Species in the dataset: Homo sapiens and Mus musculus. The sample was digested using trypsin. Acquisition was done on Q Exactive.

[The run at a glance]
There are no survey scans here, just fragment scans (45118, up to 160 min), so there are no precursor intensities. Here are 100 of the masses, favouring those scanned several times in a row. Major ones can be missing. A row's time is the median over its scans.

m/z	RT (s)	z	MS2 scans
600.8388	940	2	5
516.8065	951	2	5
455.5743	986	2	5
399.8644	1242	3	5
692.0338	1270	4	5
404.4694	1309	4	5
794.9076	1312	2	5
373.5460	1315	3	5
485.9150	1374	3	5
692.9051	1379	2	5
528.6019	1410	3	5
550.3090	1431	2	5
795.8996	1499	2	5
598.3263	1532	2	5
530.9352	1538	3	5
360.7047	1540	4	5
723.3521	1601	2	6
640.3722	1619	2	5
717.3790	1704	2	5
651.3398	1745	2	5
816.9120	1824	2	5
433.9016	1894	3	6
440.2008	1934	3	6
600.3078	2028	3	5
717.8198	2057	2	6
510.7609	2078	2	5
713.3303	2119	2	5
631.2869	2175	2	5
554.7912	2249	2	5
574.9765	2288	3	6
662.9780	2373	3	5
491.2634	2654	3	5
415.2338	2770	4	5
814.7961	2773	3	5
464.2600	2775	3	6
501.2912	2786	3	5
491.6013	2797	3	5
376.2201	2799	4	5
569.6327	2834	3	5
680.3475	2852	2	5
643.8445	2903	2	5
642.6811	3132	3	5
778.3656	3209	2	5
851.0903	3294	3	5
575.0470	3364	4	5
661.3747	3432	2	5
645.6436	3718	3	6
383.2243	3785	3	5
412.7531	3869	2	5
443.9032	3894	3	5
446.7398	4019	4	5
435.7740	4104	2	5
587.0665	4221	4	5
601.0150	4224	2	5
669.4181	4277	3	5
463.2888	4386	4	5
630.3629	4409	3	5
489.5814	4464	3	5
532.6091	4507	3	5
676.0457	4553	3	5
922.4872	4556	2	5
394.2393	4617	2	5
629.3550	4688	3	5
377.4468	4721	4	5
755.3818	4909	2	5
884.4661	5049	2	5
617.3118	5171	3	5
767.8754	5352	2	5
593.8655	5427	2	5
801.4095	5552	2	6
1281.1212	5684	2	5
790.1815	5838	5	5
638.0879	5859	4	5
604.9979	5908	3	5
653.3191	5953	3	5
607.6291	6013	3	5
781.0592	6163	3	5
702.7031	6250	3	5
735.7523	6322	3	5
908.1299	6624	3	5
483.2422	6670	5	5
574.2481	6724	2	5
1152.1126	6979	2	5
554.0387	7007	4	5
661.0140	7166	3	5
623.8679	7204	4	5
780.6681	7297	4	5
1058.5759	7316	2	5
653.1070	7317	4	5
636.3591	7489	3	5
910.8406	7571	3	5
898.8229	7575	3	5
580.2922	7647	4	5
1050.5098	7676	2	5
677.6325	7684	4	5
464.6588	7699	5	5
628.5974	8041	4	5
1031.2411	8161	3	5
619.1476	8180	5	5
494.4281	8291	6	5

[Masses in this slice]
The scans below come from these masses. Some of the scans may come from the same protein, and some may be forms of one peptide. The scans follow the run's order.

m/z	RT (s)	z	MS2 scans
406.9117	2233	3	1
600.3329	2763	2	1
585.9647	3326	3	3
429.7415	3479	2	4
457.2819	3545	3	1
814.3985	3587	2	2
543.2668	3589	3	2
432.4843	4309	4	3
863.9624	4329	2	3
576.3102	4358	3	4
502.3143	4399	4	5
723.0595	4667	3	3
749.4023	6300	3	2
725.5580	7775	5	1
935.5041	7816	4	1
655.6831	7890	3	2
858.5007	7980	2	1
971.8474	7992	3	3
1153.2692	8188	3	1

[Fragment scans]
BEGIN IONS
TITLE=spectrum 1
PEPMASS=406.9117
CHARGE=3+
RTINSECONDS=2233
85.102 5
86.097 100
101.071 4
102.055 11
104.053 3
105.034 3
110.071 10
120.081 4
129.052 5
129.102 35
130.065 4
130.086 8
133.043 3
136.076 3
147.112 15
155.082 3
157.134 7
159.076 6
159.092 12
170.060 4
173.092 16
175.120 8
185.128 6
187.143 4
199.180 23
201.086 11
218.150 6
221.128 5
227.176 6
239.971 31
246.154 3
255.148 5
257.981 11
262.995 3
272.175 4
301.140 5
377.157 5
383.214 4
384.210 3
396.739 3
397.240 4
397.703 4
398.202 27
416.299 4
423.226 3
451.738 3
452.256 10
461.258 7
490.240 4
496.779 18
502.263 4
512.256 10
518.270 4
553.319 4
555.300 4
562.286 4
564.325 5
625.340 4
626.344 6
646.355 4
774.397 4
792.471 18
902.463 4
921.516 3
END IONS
Potential peptides: {"ILAEGGGAKFKK": "highly likely, 90%"}
Ions assigned:
- 86.10: imm. L/I
- 102.06: imm. E
- 120.08: imm. F
- 129.10: y1-H2O
- 130.09: y1-NH3
- 147.11: y1
- 199.18: a2
- 227.18: b2
- 396.74: y8++
- 452.26: y9-H2O++
- 461.26: y9++
- 496.78: y10++
- 553.32: y11++
- 792.47: y8
- 921.52: y9

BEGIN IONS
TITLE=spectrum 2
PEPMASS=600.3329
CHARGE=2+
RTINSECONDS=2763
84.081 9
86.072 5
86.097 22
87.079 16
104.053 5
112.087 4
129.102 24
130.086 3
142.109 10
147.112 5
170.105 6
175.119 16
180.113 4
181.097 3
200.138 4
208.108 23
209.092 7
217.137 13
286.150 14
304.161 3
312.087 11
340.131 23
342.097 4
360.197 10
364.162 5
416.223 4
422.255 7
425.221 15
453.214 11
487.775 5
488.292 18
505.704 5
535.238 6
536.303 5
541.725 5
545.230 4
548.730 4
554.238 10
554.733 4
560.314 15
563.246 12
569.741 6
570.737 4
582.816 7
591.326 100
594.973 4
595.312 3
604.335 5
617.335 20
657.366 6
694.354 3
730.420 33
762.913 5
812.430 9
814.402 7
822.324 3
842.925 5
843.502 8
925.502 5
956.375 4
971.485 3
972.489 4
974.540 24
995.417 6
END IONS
Potential peptides: {"QPMILEKGQR": "almost certain, 99%"}
Ions assigned:
- 84.08: imm. K-NH3
- 86.10: imm. L/I
- 104.05: imm. M
- 112.09: imm. R-NH3
- 175.12: y1
- 208.11: b2-H2O
- 209.09: b2-NH3
- 286.15: y2-NH3
- 340.13: b3-NH3
- 360.20: y3
- 422.26: y7++
- 453.21: b4-NH3
- 487.78: y8++
- 488.29: y4
- 536.30: y9++
- 591.33: prec-H2O++
- 617.34: y5
- 694.35: b6-H2O
- 730.42: y6
- 843.50: y7
- 974.54: y8

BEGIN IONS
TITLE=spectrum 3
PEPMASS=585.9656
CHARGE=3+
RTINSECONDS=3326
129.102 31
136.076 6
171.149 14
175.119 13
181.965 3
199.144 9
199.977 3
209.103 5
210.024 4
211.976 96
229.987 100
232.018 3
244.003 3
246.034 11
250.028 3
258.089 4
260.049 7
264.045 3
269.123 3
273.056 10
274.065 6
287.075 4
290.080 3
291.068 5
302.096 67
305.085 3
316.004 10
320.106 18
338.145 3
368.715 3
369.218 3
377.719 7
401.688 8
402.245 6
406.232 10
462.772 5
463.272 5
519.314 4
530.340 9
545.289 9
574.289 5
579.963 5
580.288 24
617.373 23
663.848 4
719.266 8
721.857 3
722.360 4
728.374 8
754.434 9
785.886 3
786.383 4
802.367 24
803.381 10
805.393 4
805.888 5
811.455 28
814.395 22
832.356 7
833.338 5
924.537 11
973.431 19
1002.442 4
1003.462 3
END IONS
Potential peptides: {"KGDEC(+57.02)ELLGHSKNIR": "almost certain, 99%"}
Ions assigned:
- 175.12: y1
- 302.10: int. GDE
- 368.72: y6-H2O++
- 377.72: y6++
- 402.25: y3
- 406.23: y7++
- 462.77: y8++
- 463.27: y8++ 13C
- 519.31: y9++
- 530.34: y4
- 579.96: prec-H2O+++
- 580.29: prec-NH3+++
- 617.37: y5
- 663.85: y11++
- 719.27: b6
- 728.37: y12++
- 754.43: y6
- 785.89: y13++
- 786.38: y13++ 13C
- 805.39: y14-H2O++
- 805.89: y14-NH3++
- 811.46: y7
- 814.40: y14++
- 832.36: b7
- 924.54: y8

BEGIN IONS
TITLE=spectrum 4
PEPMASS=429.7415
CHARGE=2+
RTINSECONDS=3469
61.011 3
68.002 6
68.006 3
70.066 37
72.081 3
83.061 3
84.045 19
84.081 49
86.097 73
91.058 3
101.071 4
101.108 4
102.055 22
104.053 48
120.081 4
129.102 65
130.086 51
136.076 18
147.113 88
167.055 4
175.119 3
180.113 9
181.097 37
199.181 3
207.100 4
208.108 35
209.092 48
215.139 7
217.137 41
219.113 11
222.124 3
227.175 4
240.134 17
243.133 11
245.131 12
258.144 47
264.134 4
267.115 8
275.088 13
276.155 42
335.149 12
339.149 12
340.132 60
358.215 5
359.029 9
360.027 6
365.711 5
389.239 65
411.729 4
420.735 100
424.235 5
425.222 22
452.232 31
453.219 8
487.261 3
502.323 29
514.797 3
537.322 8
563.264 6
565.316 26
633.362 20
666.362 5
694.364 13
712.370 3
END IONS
Against scan 2, the neutral mass is about 341.18 Da lighter. Moved by the same mass: scan 2's y4 to 147.11 (y1 here), y5 to 276.16 (y2 here), y6 to 389.24 (y3 here), y7 to 502.32 (y4 here), y8 to 633.36 (y5 here).
Potential peptides: {"QPMILEK": "almost certain, 99%"}
Ions assigned:
- 70.07: imm. P
- 84.05: imm. E-H2O
- 84.08: imm. K-NH3
- 86.10: imm. L/I
- 101.07: a1
- 101.11: imm. K
- 102.06: imm. E
- 104.05: imm. M
- 129.10: y1-H2O
- 130.09: y1-NH3
- 147.11: y1
- 199.18: int. IL-CO
- 208.11: b2-H2O
- 209.09: b2-NH3
- 215.14: int. LE-CO
- 217.14: int. MI-CO
- 227.18: int. IL
- 243.13: int. LE
- 245.13: int. MI
- 258.14: y2-H2O
- 276.16: y2
- 339.15: b3-H2O
- 340.13: b3-NH3
- 358.22: int. MIL
- 365.71: y6++
- 389.24: y3
- 420.74: prec-H2O++
- 452.23: b4-H2O
- 453.22: b4-NH3
- 487.26: int. MILE
- 502.32: y4
- 565.32: b5-H2O
- 633.36: y5
- 694.36: b6-H2O
- 712.37: b6

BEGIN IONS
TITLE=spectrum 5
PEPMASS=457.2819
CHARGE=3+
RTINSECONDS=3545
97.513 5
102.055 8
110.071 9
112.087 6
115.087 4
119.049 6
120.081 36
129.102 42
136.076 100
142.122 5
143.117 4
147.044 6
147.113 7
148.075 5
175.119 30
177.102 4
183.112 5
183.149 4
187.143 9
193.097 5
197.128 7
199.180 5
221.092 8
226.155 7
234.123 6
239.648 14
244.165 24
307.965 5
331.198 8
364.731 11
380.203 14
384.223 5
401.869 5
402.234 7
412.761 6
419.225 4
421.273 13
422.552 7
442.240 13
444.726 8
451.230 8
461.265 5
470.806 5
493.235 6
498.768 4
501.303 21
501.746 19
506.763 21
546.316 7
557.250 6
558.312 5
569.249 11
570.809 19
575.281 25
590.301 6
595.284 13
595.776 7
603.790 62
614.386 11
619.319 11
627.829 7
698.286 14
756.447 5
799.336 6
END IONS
Potential peptides: {"NFRKPLIVASPK": "almost certain, 99%"}
Ions assigned:
- 112.09: imm. R-NH3
- 120.08: imm. F
- 129.10: y1-H2O
- 147.11: y1
- 226.16: y2-H2O
- 234.12: a2
- 244.17: y2
- 331.20: y3
- 384.22: y4-H2O
- 402.23: y4
- 412.76: y8++
- 501.30: y5
- 546.32: b4
- 614.39: y6
- 756.45: b6

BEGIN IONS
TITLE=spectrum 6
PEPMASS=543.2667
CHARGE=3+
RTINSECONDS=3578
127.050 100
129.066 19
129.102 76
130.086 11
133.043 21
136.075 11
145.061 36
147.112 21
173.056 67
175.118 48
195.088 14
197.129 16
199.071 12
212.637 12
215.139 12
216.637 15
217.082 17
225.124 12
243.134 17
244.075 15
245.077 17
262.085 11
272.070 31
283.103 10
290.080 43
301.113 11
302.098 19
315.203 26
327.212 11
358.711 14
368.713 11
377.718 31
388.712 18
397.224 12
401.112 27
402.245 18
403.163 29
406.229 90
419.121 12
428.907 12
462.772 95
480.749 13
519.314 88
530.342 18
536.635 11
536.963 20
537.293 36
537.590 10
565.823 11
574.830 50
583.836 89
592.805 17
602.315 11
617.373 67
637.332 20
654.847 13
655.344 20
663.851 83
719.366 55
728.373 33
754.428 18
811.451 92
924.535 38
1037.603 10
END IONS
Compared with scan 3, this peptide measures about 128.10 Da lighter. The peaks in common include scan 3's y6++, y7, y7++, y8, y8++, y9++, y11++ and y12++.
Potential peptides: {"GDEC(+57.02)ELLGHSKNIR": "almost certain, 99%"}
Ions assigned:
- 133.04: imm. C(cam)
- 145.06: a2
- 173.06: b2
- 175.12: y1
- 195.09: int. GH
- 215.14: int. EL-CO
- 217.08: int. DE-CO
- 225.12: int. EL-H2O
- 243.13: int. EL
- 245.08: int. DE
- 262.09: int. EC(+57.02)-CO
- 272.07: int. EC(+57.02)-H2O
- 290.08: int. EC(+57.02)
- 302.10: b3
- 368.71: y6-H2O++
- 377.72: y6++
- 397.22: y7-H2O++
- 401.11: int. EC(+57.02)E-H2O
- 402.25: y3
- 403.16: int. C(+57.02)EL
- 406.23: y7++
- 419.12: int. EC(+57.02)E
- 462.77: y8++
- 519.31: y9++
- 530.34: y4
- 537.59: prec-NH3+++
- 574.83: y10-H2O++
- 583.84: y10++
- 617.37: y5
- 654.85: y11-H2O++
- 655.34: y11-H2O++ 13C
- 663.85: y11++
- 719.37: y12-H2O++
- 728.37: y12++
- 754.43: y6
- 811.45: y7
- 924.54: y8

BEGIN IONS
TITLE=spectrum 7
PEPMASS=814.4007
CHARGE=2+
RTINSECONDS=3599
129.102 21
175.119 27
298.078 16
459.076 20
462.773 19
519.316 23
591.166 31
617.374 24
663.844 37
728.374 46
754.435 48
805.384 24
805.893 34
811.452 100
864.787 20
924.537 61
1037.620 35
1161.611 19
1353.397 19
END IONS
The same neutral mass as scan 6, at another charge and at about the same time. Recurring here: scan 6's y5, y6, y7, y8, y8++, y9++, y11++ and y12++.
Potential peptides: {"GDEC(+57.02)ELLGHSKNIR": "almost certain, 99%"}
Ions assigned:
- 175.12: y1
- 462.77: y8++
- 519.32: y9++
- 591.17: b5
- 617.37: y5
- 663.84: y11++
- 728.37: y12++
- 754.44: y6
- 805.38: prec-H2O++
- 805.89: prec-NH3++
- 811.45: y7
- 924.54: y8
- 1037.62: y9

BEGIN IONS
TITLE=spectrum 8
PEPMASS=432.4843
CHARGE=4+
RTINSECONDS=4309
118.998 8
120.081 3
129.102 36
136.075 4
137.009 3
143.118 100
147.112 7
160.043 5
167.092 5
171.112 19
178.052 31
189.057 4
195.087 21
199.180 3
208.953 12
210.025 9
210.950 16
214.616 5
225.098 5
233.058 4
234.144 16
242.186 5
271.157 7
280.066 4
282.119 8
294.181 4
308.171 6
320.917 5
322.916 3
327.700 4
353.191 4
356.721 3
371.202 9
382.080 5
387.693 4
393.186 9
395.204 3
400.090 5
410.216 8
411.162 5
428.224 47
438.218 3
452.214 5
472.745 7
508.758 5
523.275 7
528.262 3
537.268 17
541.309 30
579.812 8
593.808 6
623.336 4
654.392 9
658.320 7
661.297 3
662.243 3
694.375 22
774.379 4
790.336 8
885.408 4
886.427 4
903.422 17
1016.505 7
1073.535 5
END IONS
Potential peptides: {"GILKKGDECELLGHSK": "almost certain, 99%"}
Ions assigned:
- 129.10: y1-H2O
- 143.12: a2
- 147.11: y1
- 167.09: int. GH-CO
- 171.11: b2
- 195.09: int. GH
- 214.62: y4++
- 225.10: int. HS
- 233.06: int. EC
- 234.14: y2
- 242.19: int. LK
- 271.16: y5++
- 282.12: int. GHS
- 308.17: int. LGH
- 327.70: y6++
- 353.19: y3-H2O
- 356.72: b7++
- 371.20: y3
- 395.20: int. LGHS
- 410.22: y4-H2O
- 428.22: y4
- 472.75: b9++
- 528.26: b10-H2O++
- 537.27: b10++
- 541.31: y5
- 593.81: b11++
- 654.39: y6
- 658.32: y12++
- 1073.54: b10

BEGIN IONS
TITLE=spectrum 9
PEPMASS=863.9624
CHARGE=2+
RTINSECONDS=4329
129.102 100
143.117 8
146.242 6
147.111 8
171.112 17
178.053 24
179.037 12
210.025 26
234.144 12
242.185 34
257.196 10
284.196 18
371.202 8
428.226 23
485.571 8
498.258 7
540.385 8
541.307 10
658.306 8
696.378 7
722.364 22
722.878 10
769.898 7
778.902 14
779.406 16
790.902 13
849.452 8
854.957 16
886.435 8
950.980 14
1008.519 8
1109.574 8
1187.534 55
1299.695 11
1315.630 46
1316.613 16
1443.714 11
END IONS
The same neutral mass as scan 8, at another charge and at about the same time. Recurring here: that scan's b2, y1, y2, y3, y4, y5 and y12++.
Potential peptides: {"GILKKGDECELLGHSK": "almost certain, 99%"}
Ions assigned:
- 129.10: y1-H2O
- 143.12: a2
- 147.11: y1
- 171.11: b2
- 234.14: y2
- 242.19: int. LK
- 257.20: int. KK
- 284.20: b3
- 371.20: y3
- 428.23: y4
- 540.39: b5
- 541.31: y5
- 658.31: y12++
- 722.36: y13++
- 769.90: y14-H2O++
- 778.90: y14++
- 779.41: y14++ 13C
- 790.90: b15++
- 854.96: prec-H2O++
- 886.44: y8
- 1187.53: y11
- 1299.70: b12
- 1315.63: y12
- 1443.71: y13

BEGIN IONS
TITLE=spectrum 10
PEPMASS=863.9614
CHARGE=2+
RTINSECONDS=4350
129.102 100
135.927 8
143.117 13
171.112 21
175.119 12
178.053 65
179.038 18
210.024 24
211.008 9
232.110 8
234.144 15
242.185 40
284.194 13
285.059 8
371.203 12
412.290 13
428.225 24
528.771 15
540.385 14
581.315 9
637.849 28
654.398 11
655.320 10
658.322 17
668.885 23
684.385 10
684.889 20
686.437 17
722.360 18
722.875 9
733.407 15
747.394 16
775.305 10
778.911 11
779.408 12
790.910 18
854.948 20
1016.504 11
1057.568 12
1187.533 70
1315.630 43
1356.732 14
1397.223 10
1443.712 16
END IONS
Same neutral mass as scan 8, in a different charge state. Recurring here: scan 8's b2, y2, y3, y4, y6 and y12++.
Potential peptides: {"GILKKGDECELLGHSK": "almost certain, 99%"}
Ions assigned:
- 129.10: y1-H2O
- 143.12: a2
- 171.11: b2
- 234.14: y2
- 242.19: int. LK
- 284.19: b3
- 371.20: y3
- 412.29: b4
- 428.23: y4
- 540.39: b5
- 654.40: y6
- 658.32: y12++
- 722.36: y13++
- 747.39: b14++
- 778.91: y14++
- 779.41: y14++ 13C
- 790.91: b15++
- 854.95: prec-H2O++
- 1187.53: y11
- 1315.63: y12
- 1356.73: b13
- 1443.71: y13

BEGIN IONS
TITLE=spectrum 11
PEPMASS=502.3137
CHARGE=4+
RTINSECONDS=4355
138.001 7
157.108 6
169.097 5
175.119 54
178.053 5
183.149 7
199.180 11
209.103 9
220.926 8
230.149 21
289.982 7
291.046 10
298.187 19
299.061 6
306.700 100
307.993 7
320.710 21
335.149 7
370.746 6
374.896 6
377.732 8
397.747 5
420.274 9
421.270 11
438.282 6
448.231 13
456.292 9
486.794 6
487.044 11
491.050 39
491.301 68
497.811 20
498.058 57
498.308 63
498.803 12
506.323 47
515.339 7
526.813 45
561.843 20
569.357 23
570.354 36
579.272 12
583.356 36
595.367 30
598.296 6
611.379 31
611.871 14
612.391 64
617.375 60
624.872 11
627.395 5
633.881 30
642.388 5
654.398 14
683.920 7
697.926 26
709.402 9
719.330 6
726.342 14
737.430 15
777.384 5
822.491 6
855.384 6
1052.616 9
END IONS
Potential peptides: {"VMLPKAALLVTTRPRALR": "more likely than not, 70%"}
Ions assigned:
- 157.11: y1-H2O
- 175.12: y1
- 298.19: y5-NH3++
- 306.70: y5++
- 438.28: int. PRAL
- 456.29: y12+++
- 497.81: prec-H2O++++
- 498.06: prec-NH3++++
- 498.31: y4-NH3
- 515.34: y4
- 526.81: y9-NH3++
- 583.36: y10-NH3++
- 595.37: y5-NH3
- 611.38: b17+++
- 612.39: y5
- 697.93: b13++
- 1052.62: y9-NH3

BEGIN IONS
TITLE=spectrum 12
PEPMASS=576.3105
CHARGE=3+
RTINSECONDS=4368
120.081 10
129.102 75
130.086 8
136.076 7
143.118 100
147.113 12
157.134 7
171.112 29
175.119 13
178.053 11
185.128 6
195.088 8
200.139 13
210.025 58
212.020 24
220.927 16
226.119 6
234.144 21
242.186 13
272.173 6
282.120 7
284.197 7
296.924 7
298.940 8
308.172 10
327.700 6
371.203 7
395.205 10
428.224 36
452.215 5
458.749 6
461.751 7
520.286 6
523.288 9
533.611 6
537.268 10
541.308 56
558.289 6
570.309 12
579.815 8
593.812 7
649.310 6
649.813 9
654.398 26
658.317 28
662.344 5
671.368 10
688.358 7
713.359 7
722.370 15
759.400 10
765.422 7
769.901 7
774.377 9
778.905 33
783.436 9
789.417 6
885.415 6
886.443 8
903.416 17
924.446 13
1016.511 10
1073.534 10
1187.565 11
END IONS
The same neutral mass as scan 9, at another charge. The peaks in common include scan 9's y2, y3, y4, y5, y8, y12++, y13++ and y14++.
Potential peptides: {"GILKKGDECELLGHSK": "almost certain, 99%"}
Ions assigned:
- 129.10: y1-H2O
- 130.09: y1-NH3
- 143.12: a2
- 147.11: y1
- 171.11: b2
- 195.09: int. GH
- 234.14: y2
- 242.19: int. LK
- 282.12: int. GHS
- 284.20: b3
- 308.17: int. LGH
- 327.70: y6++
- 371.20: y3
- 395.21: int. LGHS
- 428.22: y4
- 537.27: b10++
- 541.31: y5
- 570.31: prec-H2O+++
- 593.81: b11++
- 649.31: y12-H2O++
- 649.81: y12-H2O++ 13C
- 654.40: y6
- 658.32: y12++
- 713.36: y13-H2O++
- 722.37: y13++
- 765.42: y7-H2O
- 769.90: y14-H2O++
- 778.91: y14++
- 783.44: y7
- 886.44: y8
- 1073.53: b10

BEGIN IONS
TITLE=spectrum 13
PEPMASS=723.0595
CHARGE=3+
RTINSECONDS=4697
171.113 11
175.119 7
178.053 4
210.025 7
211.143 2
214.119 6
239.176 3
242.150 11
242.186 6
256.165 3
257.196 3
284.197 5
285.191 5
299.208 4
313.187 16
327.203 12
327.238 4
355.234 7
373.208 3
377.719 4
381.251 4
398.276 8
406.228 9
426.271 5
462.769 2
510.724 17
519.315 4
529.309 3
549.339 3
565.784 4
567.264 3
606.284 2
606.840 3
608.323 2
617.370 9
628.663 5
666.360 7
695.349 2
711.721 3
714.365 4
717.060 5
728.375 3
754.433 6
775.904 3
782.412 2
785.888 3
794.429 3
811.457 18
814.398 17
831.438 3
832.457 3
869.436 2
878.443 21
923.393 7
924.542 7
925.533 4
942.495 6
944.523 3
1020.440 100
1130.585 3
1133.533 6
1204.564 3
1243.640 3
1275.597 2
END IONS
Against scan 3, this peptide measures about 411.28 Da heavier. Shared peaks include that scan's y7, y7++, y8, y8++, y9++, y12++, y13++ and y14++. Shifted by that mass: that scan's b7 to 1243.64 (b11 here).
Potential peptides: {"GILKKGDEC(+57.02)ELLGHSKNIR": "almost certain, 99%"}
Ions assigned:
- 171.11: b2
- 175.12: y1
- 284.20: b3
- 299.21: b6++
- 377.72: y6++
- 406.23: y7++
- 462.77: y8++
- 519.32: y9++
- 565.78: b10++
- 617.37: y5
- 628.66: y16+++
- 666.36: y17+++
- 717.06: prec-H2O+++
- 728.38: y12++
- 754.43: y6
- 775.90: b14++
- 785.89: y13++
- 794.43: y7-NH3
- 811.46: y7
- 814.40: y14++
- 869.44: y15-H2O++
- 878.44: y15++
- 924.54: y8
- 942.50: y16++
- 1243.64: b11

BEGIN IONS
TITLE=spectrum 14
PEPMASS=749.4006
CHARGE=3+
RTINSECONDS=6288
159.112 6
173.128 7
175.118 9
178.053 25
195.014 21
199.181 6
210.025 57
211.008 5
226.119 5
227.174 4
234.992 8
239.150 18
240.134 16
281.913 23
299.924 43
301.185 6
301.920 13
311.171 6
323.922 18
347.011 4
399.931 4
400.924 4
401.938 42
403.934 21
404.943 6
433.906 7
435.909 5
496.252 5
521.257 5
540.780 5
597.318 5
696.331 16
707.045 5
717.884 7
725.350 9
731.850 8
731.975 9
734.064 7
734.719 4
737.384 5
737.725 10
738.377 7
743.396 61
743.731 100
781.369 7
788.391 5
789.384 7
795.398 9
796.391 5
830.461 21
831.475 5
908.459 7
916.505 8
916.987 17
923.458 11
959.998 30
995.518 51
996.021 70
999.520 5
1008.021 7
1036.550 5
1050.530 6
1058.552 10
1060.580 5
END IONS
Potential peptides: {"QKASGDSARPVLLQVAESAYR": "almost certain, 99%"}
Ions assigned:
- 175.12: y1
- 199.18: int. LL-CO
- 227.17: int. LL
- 239.15: b2-H2O
- 240.13: b2-NH3
- 311.17: b3-NH3
- 496.25: y4
- 540.78: b11-NH3++
- 597.32: b12-NH3++
- 696.33: y6
- 717.88: b14-NH3++
- 743.40: prec-H2O+++
- 743.73: prec-NH3+++
- 795.40: y7
- 830.46: y15++
- 923.46: y8
- 960.00: y18++
- 995.52: y19++
- 996.02: y19++ 13C
- 1036.55: y9

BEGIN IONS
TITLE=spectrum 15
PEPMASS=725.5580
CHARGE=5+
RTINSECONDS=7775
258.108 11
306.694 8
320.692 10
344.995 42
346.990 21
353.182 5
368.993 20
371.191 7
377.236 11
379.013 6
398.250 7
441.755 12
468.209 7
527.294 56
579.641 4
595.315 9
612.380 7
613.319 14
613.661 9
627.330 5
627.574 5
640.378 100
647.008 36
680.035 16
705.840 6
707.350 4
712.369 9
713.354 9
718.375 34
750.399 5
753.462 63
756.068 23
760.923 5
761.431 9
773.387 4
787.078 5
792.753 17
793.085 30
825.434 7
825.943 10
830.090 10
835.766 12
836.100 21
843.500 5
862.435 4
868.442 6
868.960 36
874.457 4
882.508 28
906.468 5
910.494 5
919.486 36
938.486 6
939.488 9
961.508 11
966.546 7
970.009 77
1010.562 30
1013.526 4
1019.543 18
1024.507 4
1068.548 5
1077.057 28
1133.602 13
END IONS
Potential peptides: unidentified

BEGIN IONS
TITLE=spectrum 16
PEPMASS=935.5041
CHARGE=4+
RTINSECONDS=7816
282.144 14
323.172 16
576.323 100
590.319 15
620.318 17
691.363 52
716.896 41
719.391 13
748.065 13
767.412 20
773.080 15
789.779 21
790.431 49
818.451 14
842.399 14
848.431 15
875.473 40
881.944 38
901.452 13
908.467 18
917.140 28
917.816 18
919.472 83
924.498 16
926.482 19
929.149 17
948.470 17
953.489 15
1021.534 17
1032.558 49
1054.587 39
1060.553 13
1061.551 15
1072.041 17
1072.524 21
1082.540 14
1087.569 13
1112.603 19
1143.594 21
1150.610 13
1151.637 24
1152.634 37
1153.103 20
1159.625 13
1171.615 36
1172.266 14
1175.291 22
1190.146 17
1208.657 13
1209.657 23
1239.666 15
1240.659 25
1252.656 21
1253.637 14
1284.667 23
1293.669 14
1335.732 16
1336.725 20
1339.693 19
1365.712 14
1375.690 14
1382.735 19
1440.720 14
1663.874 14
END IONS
Potential peptides: {"ILPPGEVPLKDIYPKDVTPPQTSGYIEVTDLQSK isolated at M+1": "highly likely, 90%"}
Ions assigned:
- 323.17: int. PPQ
- 590.32: y5
- 691.36: y6
- 790.43: y7
- 881.94: y16++
- 901.45: y8-H2O
- 919.47: y8
- 1032.56: y9
- 1087.57: y29+++
- 1252.66: y11
- 1440.72: y13

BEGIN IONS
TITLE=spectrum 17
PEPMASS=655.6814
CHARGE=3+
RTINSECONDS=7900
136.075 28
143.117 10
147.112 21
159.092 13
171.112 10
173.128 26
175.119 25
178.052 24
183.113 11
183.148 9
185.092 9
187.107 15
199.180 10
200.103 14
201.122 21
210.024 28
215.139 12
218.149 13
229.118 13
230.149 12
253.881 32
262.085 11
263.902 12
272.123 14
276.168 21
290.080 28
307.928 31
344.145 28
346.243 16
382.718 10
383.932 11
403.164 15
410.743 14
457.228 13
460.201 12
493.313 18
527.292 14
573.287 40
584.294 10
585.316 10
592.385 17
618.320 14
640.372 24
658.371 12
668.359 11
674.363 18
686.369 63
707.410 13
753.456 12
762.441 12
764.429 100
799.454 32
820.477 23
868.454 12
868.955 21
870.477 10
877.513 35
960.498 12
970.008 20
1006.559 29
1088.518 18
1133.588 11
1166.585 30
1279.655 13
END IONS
Potential peptides: {"TKDDIIIC(+57.02)EIGDVFKAK": "almost certain, 99%"}
Ions assigned:
- 143.12: int. IG-CO
- 147.11: y1
- 171.11: int. IG
- 201.12: y2-NH3
- 218.15: y2
- 229.12: int. DI
- 230.15: b2
- 262.09: int. C(+57.02)E-CO
- 272.12: int. GDV
- 276.17: int. FK
- 290.08: int. C(+57.02)E
- 344.15: int. DDI
- 346.24: y3
- 382.72: y7++
- 403.16: int. IC(+57.02)E
- 457.23: int. DDII
- 460.20: b4
- 493.31: y4
- 573.29: b5
- 592.39: y5
- 658.37: a6
- 668.36: b6-H2O
- 686.37: b6
- 707.41: y6
- 764.43: y7
- 799.45: b7
- 868.45: y15++
- 868.96: y15++ 13C
- 877.51: y8
- 1006.56: y9
- 1088.52: b9
- 1166.59: y10
- 1279.66: y11

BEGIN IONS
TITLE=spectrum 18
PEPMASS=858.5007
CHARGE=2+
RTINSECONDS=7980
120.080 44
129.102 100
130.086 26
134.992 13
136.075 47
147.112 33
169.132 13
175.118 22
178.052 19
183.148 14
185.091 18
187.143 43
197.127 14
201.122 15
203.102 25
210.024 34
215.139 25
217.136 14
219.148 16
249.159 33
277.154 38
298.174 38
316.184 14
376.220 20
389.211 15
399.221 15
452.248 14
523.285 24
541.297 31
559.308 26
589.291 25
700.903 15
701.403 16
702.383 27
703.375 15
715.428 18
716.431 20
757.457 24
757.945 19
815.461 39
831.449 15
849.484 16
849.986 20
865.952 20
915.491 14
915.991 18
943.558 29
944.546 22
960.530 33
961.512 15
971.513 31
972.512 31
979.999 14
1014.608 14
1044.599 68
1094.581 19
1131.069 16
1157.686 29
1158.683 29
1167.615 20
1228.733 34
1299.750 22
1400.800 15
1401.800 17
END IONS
Potential peptides: {"TTLTAAITKILAEGGGAK": "almost certain, 99%"}
Ions assigned:
- 129.10: y1-H2O
- 130.09: y1-NH3
- 147.11: y1
- 185.09: b2-H2O
- 201.12: y2-NH3
- 203.10: b2
- 298.17: b3-H2O
- 316.18: b3
- 389.21: y5
- 399.22: b4-H2O
- 541.30: b6-H2O
- 559.31: b6
- 589.29: y7
- 700.90: y15++
- 701.40: y15++ 13C
- 702.38: y8
- 757.46: y16++
- 815.46: y9
- 849.48: prec-H2O++
- 849.99: prec-NH3++
- 943.56: y10
- 1014.61: b10
- 1044.60: y11
- 1157.69: y12
- 1158.68: y12 13C
- 1228.73: y13
- 1299.75: y14
- 1400.80: y15
- 1401.80: y15 13C

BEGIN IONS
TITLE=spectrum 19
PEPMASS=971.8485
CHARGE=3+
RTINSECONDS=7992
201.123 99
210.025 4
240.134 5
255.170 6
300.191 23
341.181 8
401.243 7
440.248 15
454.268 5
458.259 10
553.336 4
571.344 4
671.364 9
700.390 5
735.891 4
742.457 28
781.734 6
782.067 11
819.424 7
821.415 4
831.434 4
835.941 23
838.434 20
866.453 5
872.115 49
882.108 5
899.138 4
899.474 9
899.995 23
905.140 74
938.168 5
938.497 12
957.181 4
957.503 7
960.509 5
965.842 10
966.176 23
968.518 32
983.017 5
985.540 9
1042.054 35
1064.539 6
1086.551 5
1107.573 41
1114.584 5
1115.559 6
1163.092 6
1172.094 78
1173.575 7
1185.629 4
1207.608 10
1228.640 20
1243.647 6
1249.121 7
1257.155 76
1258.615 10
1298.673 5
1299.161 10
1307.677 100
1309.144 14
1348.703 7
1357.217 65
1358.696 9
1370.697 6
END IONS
Potential peptides: {"TVVTGIEMFHKSLERAEAGDNLGALVR": "almost certain, 99%"}
Ions assigned:
- 201.12: b2
- 300.19: b3
- 401.24: b4
- 440.25: b5-H2O
- 458.26: b5
- 553.34: b6-H2O
- 571.34: b6
- 671.36: y13++
- 700.39: b7
- 735.89: y14++
- 742.46: y7
- 831.43: b8
- 835.94: y16++
- 872.12: y24+++
- 900.00: y17++
- 905.14: y25+++
- 938.17: y26+++
- 938.50: y26+++ 13C
- 965.84: prec-H2O+++
- 966.18: prec-NH3+++
- 968.52: y18++
- 985.54: y10
- 1042.05: y19++
- 1086.55: b20++
- 1107.57: y20++
- 1114.58: y11
- 1115.56: b10
- 1163.09: y21-H2O++
- 1172.09: y21++
- 1185.63: y12
- 1228.64: y22++
- 1243.65: b11
- 1257.16: y23++
- 1298.67: y24-H2O++
- 1299.16: y24-NH3++
- 1307.68: y24++
- 1348.70: y25-NH3++
- 1357.22: y25++

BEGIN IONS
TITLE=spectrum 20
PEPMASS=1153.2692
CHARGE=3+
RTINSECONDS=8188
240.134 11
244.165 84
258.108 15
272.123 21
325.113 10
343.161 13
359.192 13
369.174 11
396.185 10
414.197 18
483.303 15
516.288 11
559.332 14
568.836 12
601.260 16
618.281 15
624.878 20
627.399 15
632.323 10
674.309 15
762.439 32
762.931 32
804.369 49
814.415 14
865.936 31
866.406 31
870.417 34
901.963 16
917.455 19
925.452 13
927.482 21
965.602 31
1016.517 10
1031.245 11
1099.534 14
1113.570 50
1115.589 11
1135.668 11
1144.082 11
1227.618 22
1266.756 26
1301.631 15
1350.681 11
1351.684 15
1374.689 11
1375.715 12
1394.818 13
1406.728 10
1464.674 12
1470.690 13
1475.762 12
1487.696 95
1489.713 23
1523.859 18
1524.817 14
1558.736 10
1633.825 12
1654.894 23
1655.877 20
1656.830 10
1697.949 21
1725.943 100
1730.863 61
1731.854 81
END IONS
Potential peptides: {"MLLRLPAAVSTLQEMAPGTTFNPVIGDSSVDPK isolated at M+2": "almost certain, 99%"}
Ions assigned:
- 240.13: int. PAA
- 244.17: y2
- 258.11: int. QE
- 359.19: y3
- 483.30: b9++
- 568.84: b11-NH3++
- 624.88: b12-H2O++
- 627.40: b5
- 632.32: y6
- 762.44: b14++
- 804.37: y8
- 865.94: y17++
- 917.46: y9
- 965.60: b9
- 1016.52: y10
- 1113.57: y11
- 1135.67: b11-H2O
- 1227.62: y12
- 1266.76: b12
- 1374.69: y13
- 1394.82: b13
- 1475.76: y14
- 1523.86: b14
- 1633.83: y16
- 1654.89: b15
- 1697.95: a16
- 1725.94: b16
- 1730.86: y17
- 1731.85: y17 13C

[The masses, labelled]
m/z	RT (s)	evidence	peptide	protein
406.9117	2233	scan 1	ILAEGGGAKFKK	TUFM
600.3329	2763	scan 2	QPMILEKGQR	TUFM
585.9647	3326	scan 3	KGDEC(+57.02)ELLGHSKNIR	TUFM
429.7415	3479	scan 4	QPMILEK	TUFM
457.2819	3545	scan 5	NFRKPLIVASPK	DHTKD1
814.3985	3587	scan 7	GDEC(+57.02)ELLGHSKNIR	TUFM
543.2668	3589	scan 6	GDEC(+57.02)ELLGHSKNIR	TUFM
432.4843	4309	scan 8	GILKKGDECELLGHSK	TUFM
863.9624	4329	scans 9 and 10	GILKKGDECELLGHSK	TUFM
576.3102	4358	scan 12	GILKKGDECELLGHSK	TUFM
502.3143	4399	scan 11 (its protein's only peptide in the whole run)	VMLPKAALLVTTRPRALR (uncertain)	NLRP2, if the peptide is right (rests on one peptide)
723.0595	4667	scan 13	GILKKGDEC(+57.02)ELLGHSKNIR	TUFM
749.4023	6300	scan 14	QKASGDSARPVLLQVAESAYR	SLC25A13
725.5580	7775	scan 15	unassigned	-
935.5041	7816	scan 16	ILPPGEVPLKDIYPKDVTPPQTSGYIEVTDLQSK isolated at M+1	VWA8
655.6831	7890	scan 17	TKDDIIIC(+57.02)EIGDVFKAK	SAMM50
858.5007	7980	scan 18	TTLTAAITKILAEGGGAK	TUFM
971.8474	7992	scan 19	TVVTGIEMFHKSLERAEAGDNLGALVR	TUFM
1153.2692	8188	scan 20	MLLRLPAAVSTLQEMAPGTTFNPVIGDSSVDPK isolated at M+2	DHTKD1

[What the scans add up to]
- Scans 1, 2, 3, 4, 6, 7, 8, 9, 10, 12, 13, 18 and 19: 9 peptides of Elongation factor Tu, mitochondrial (TUFM, P49411). These scans cover residues 74-94, 285-330 and 415-424 of its 455 residues.
- Scans 5 and 20: 2 peptides of 2-oxoadipate dehydrogenase complex component E1 (DHTKD1, Q96HY7). These scans cover residues 756-800 of its 919 residues.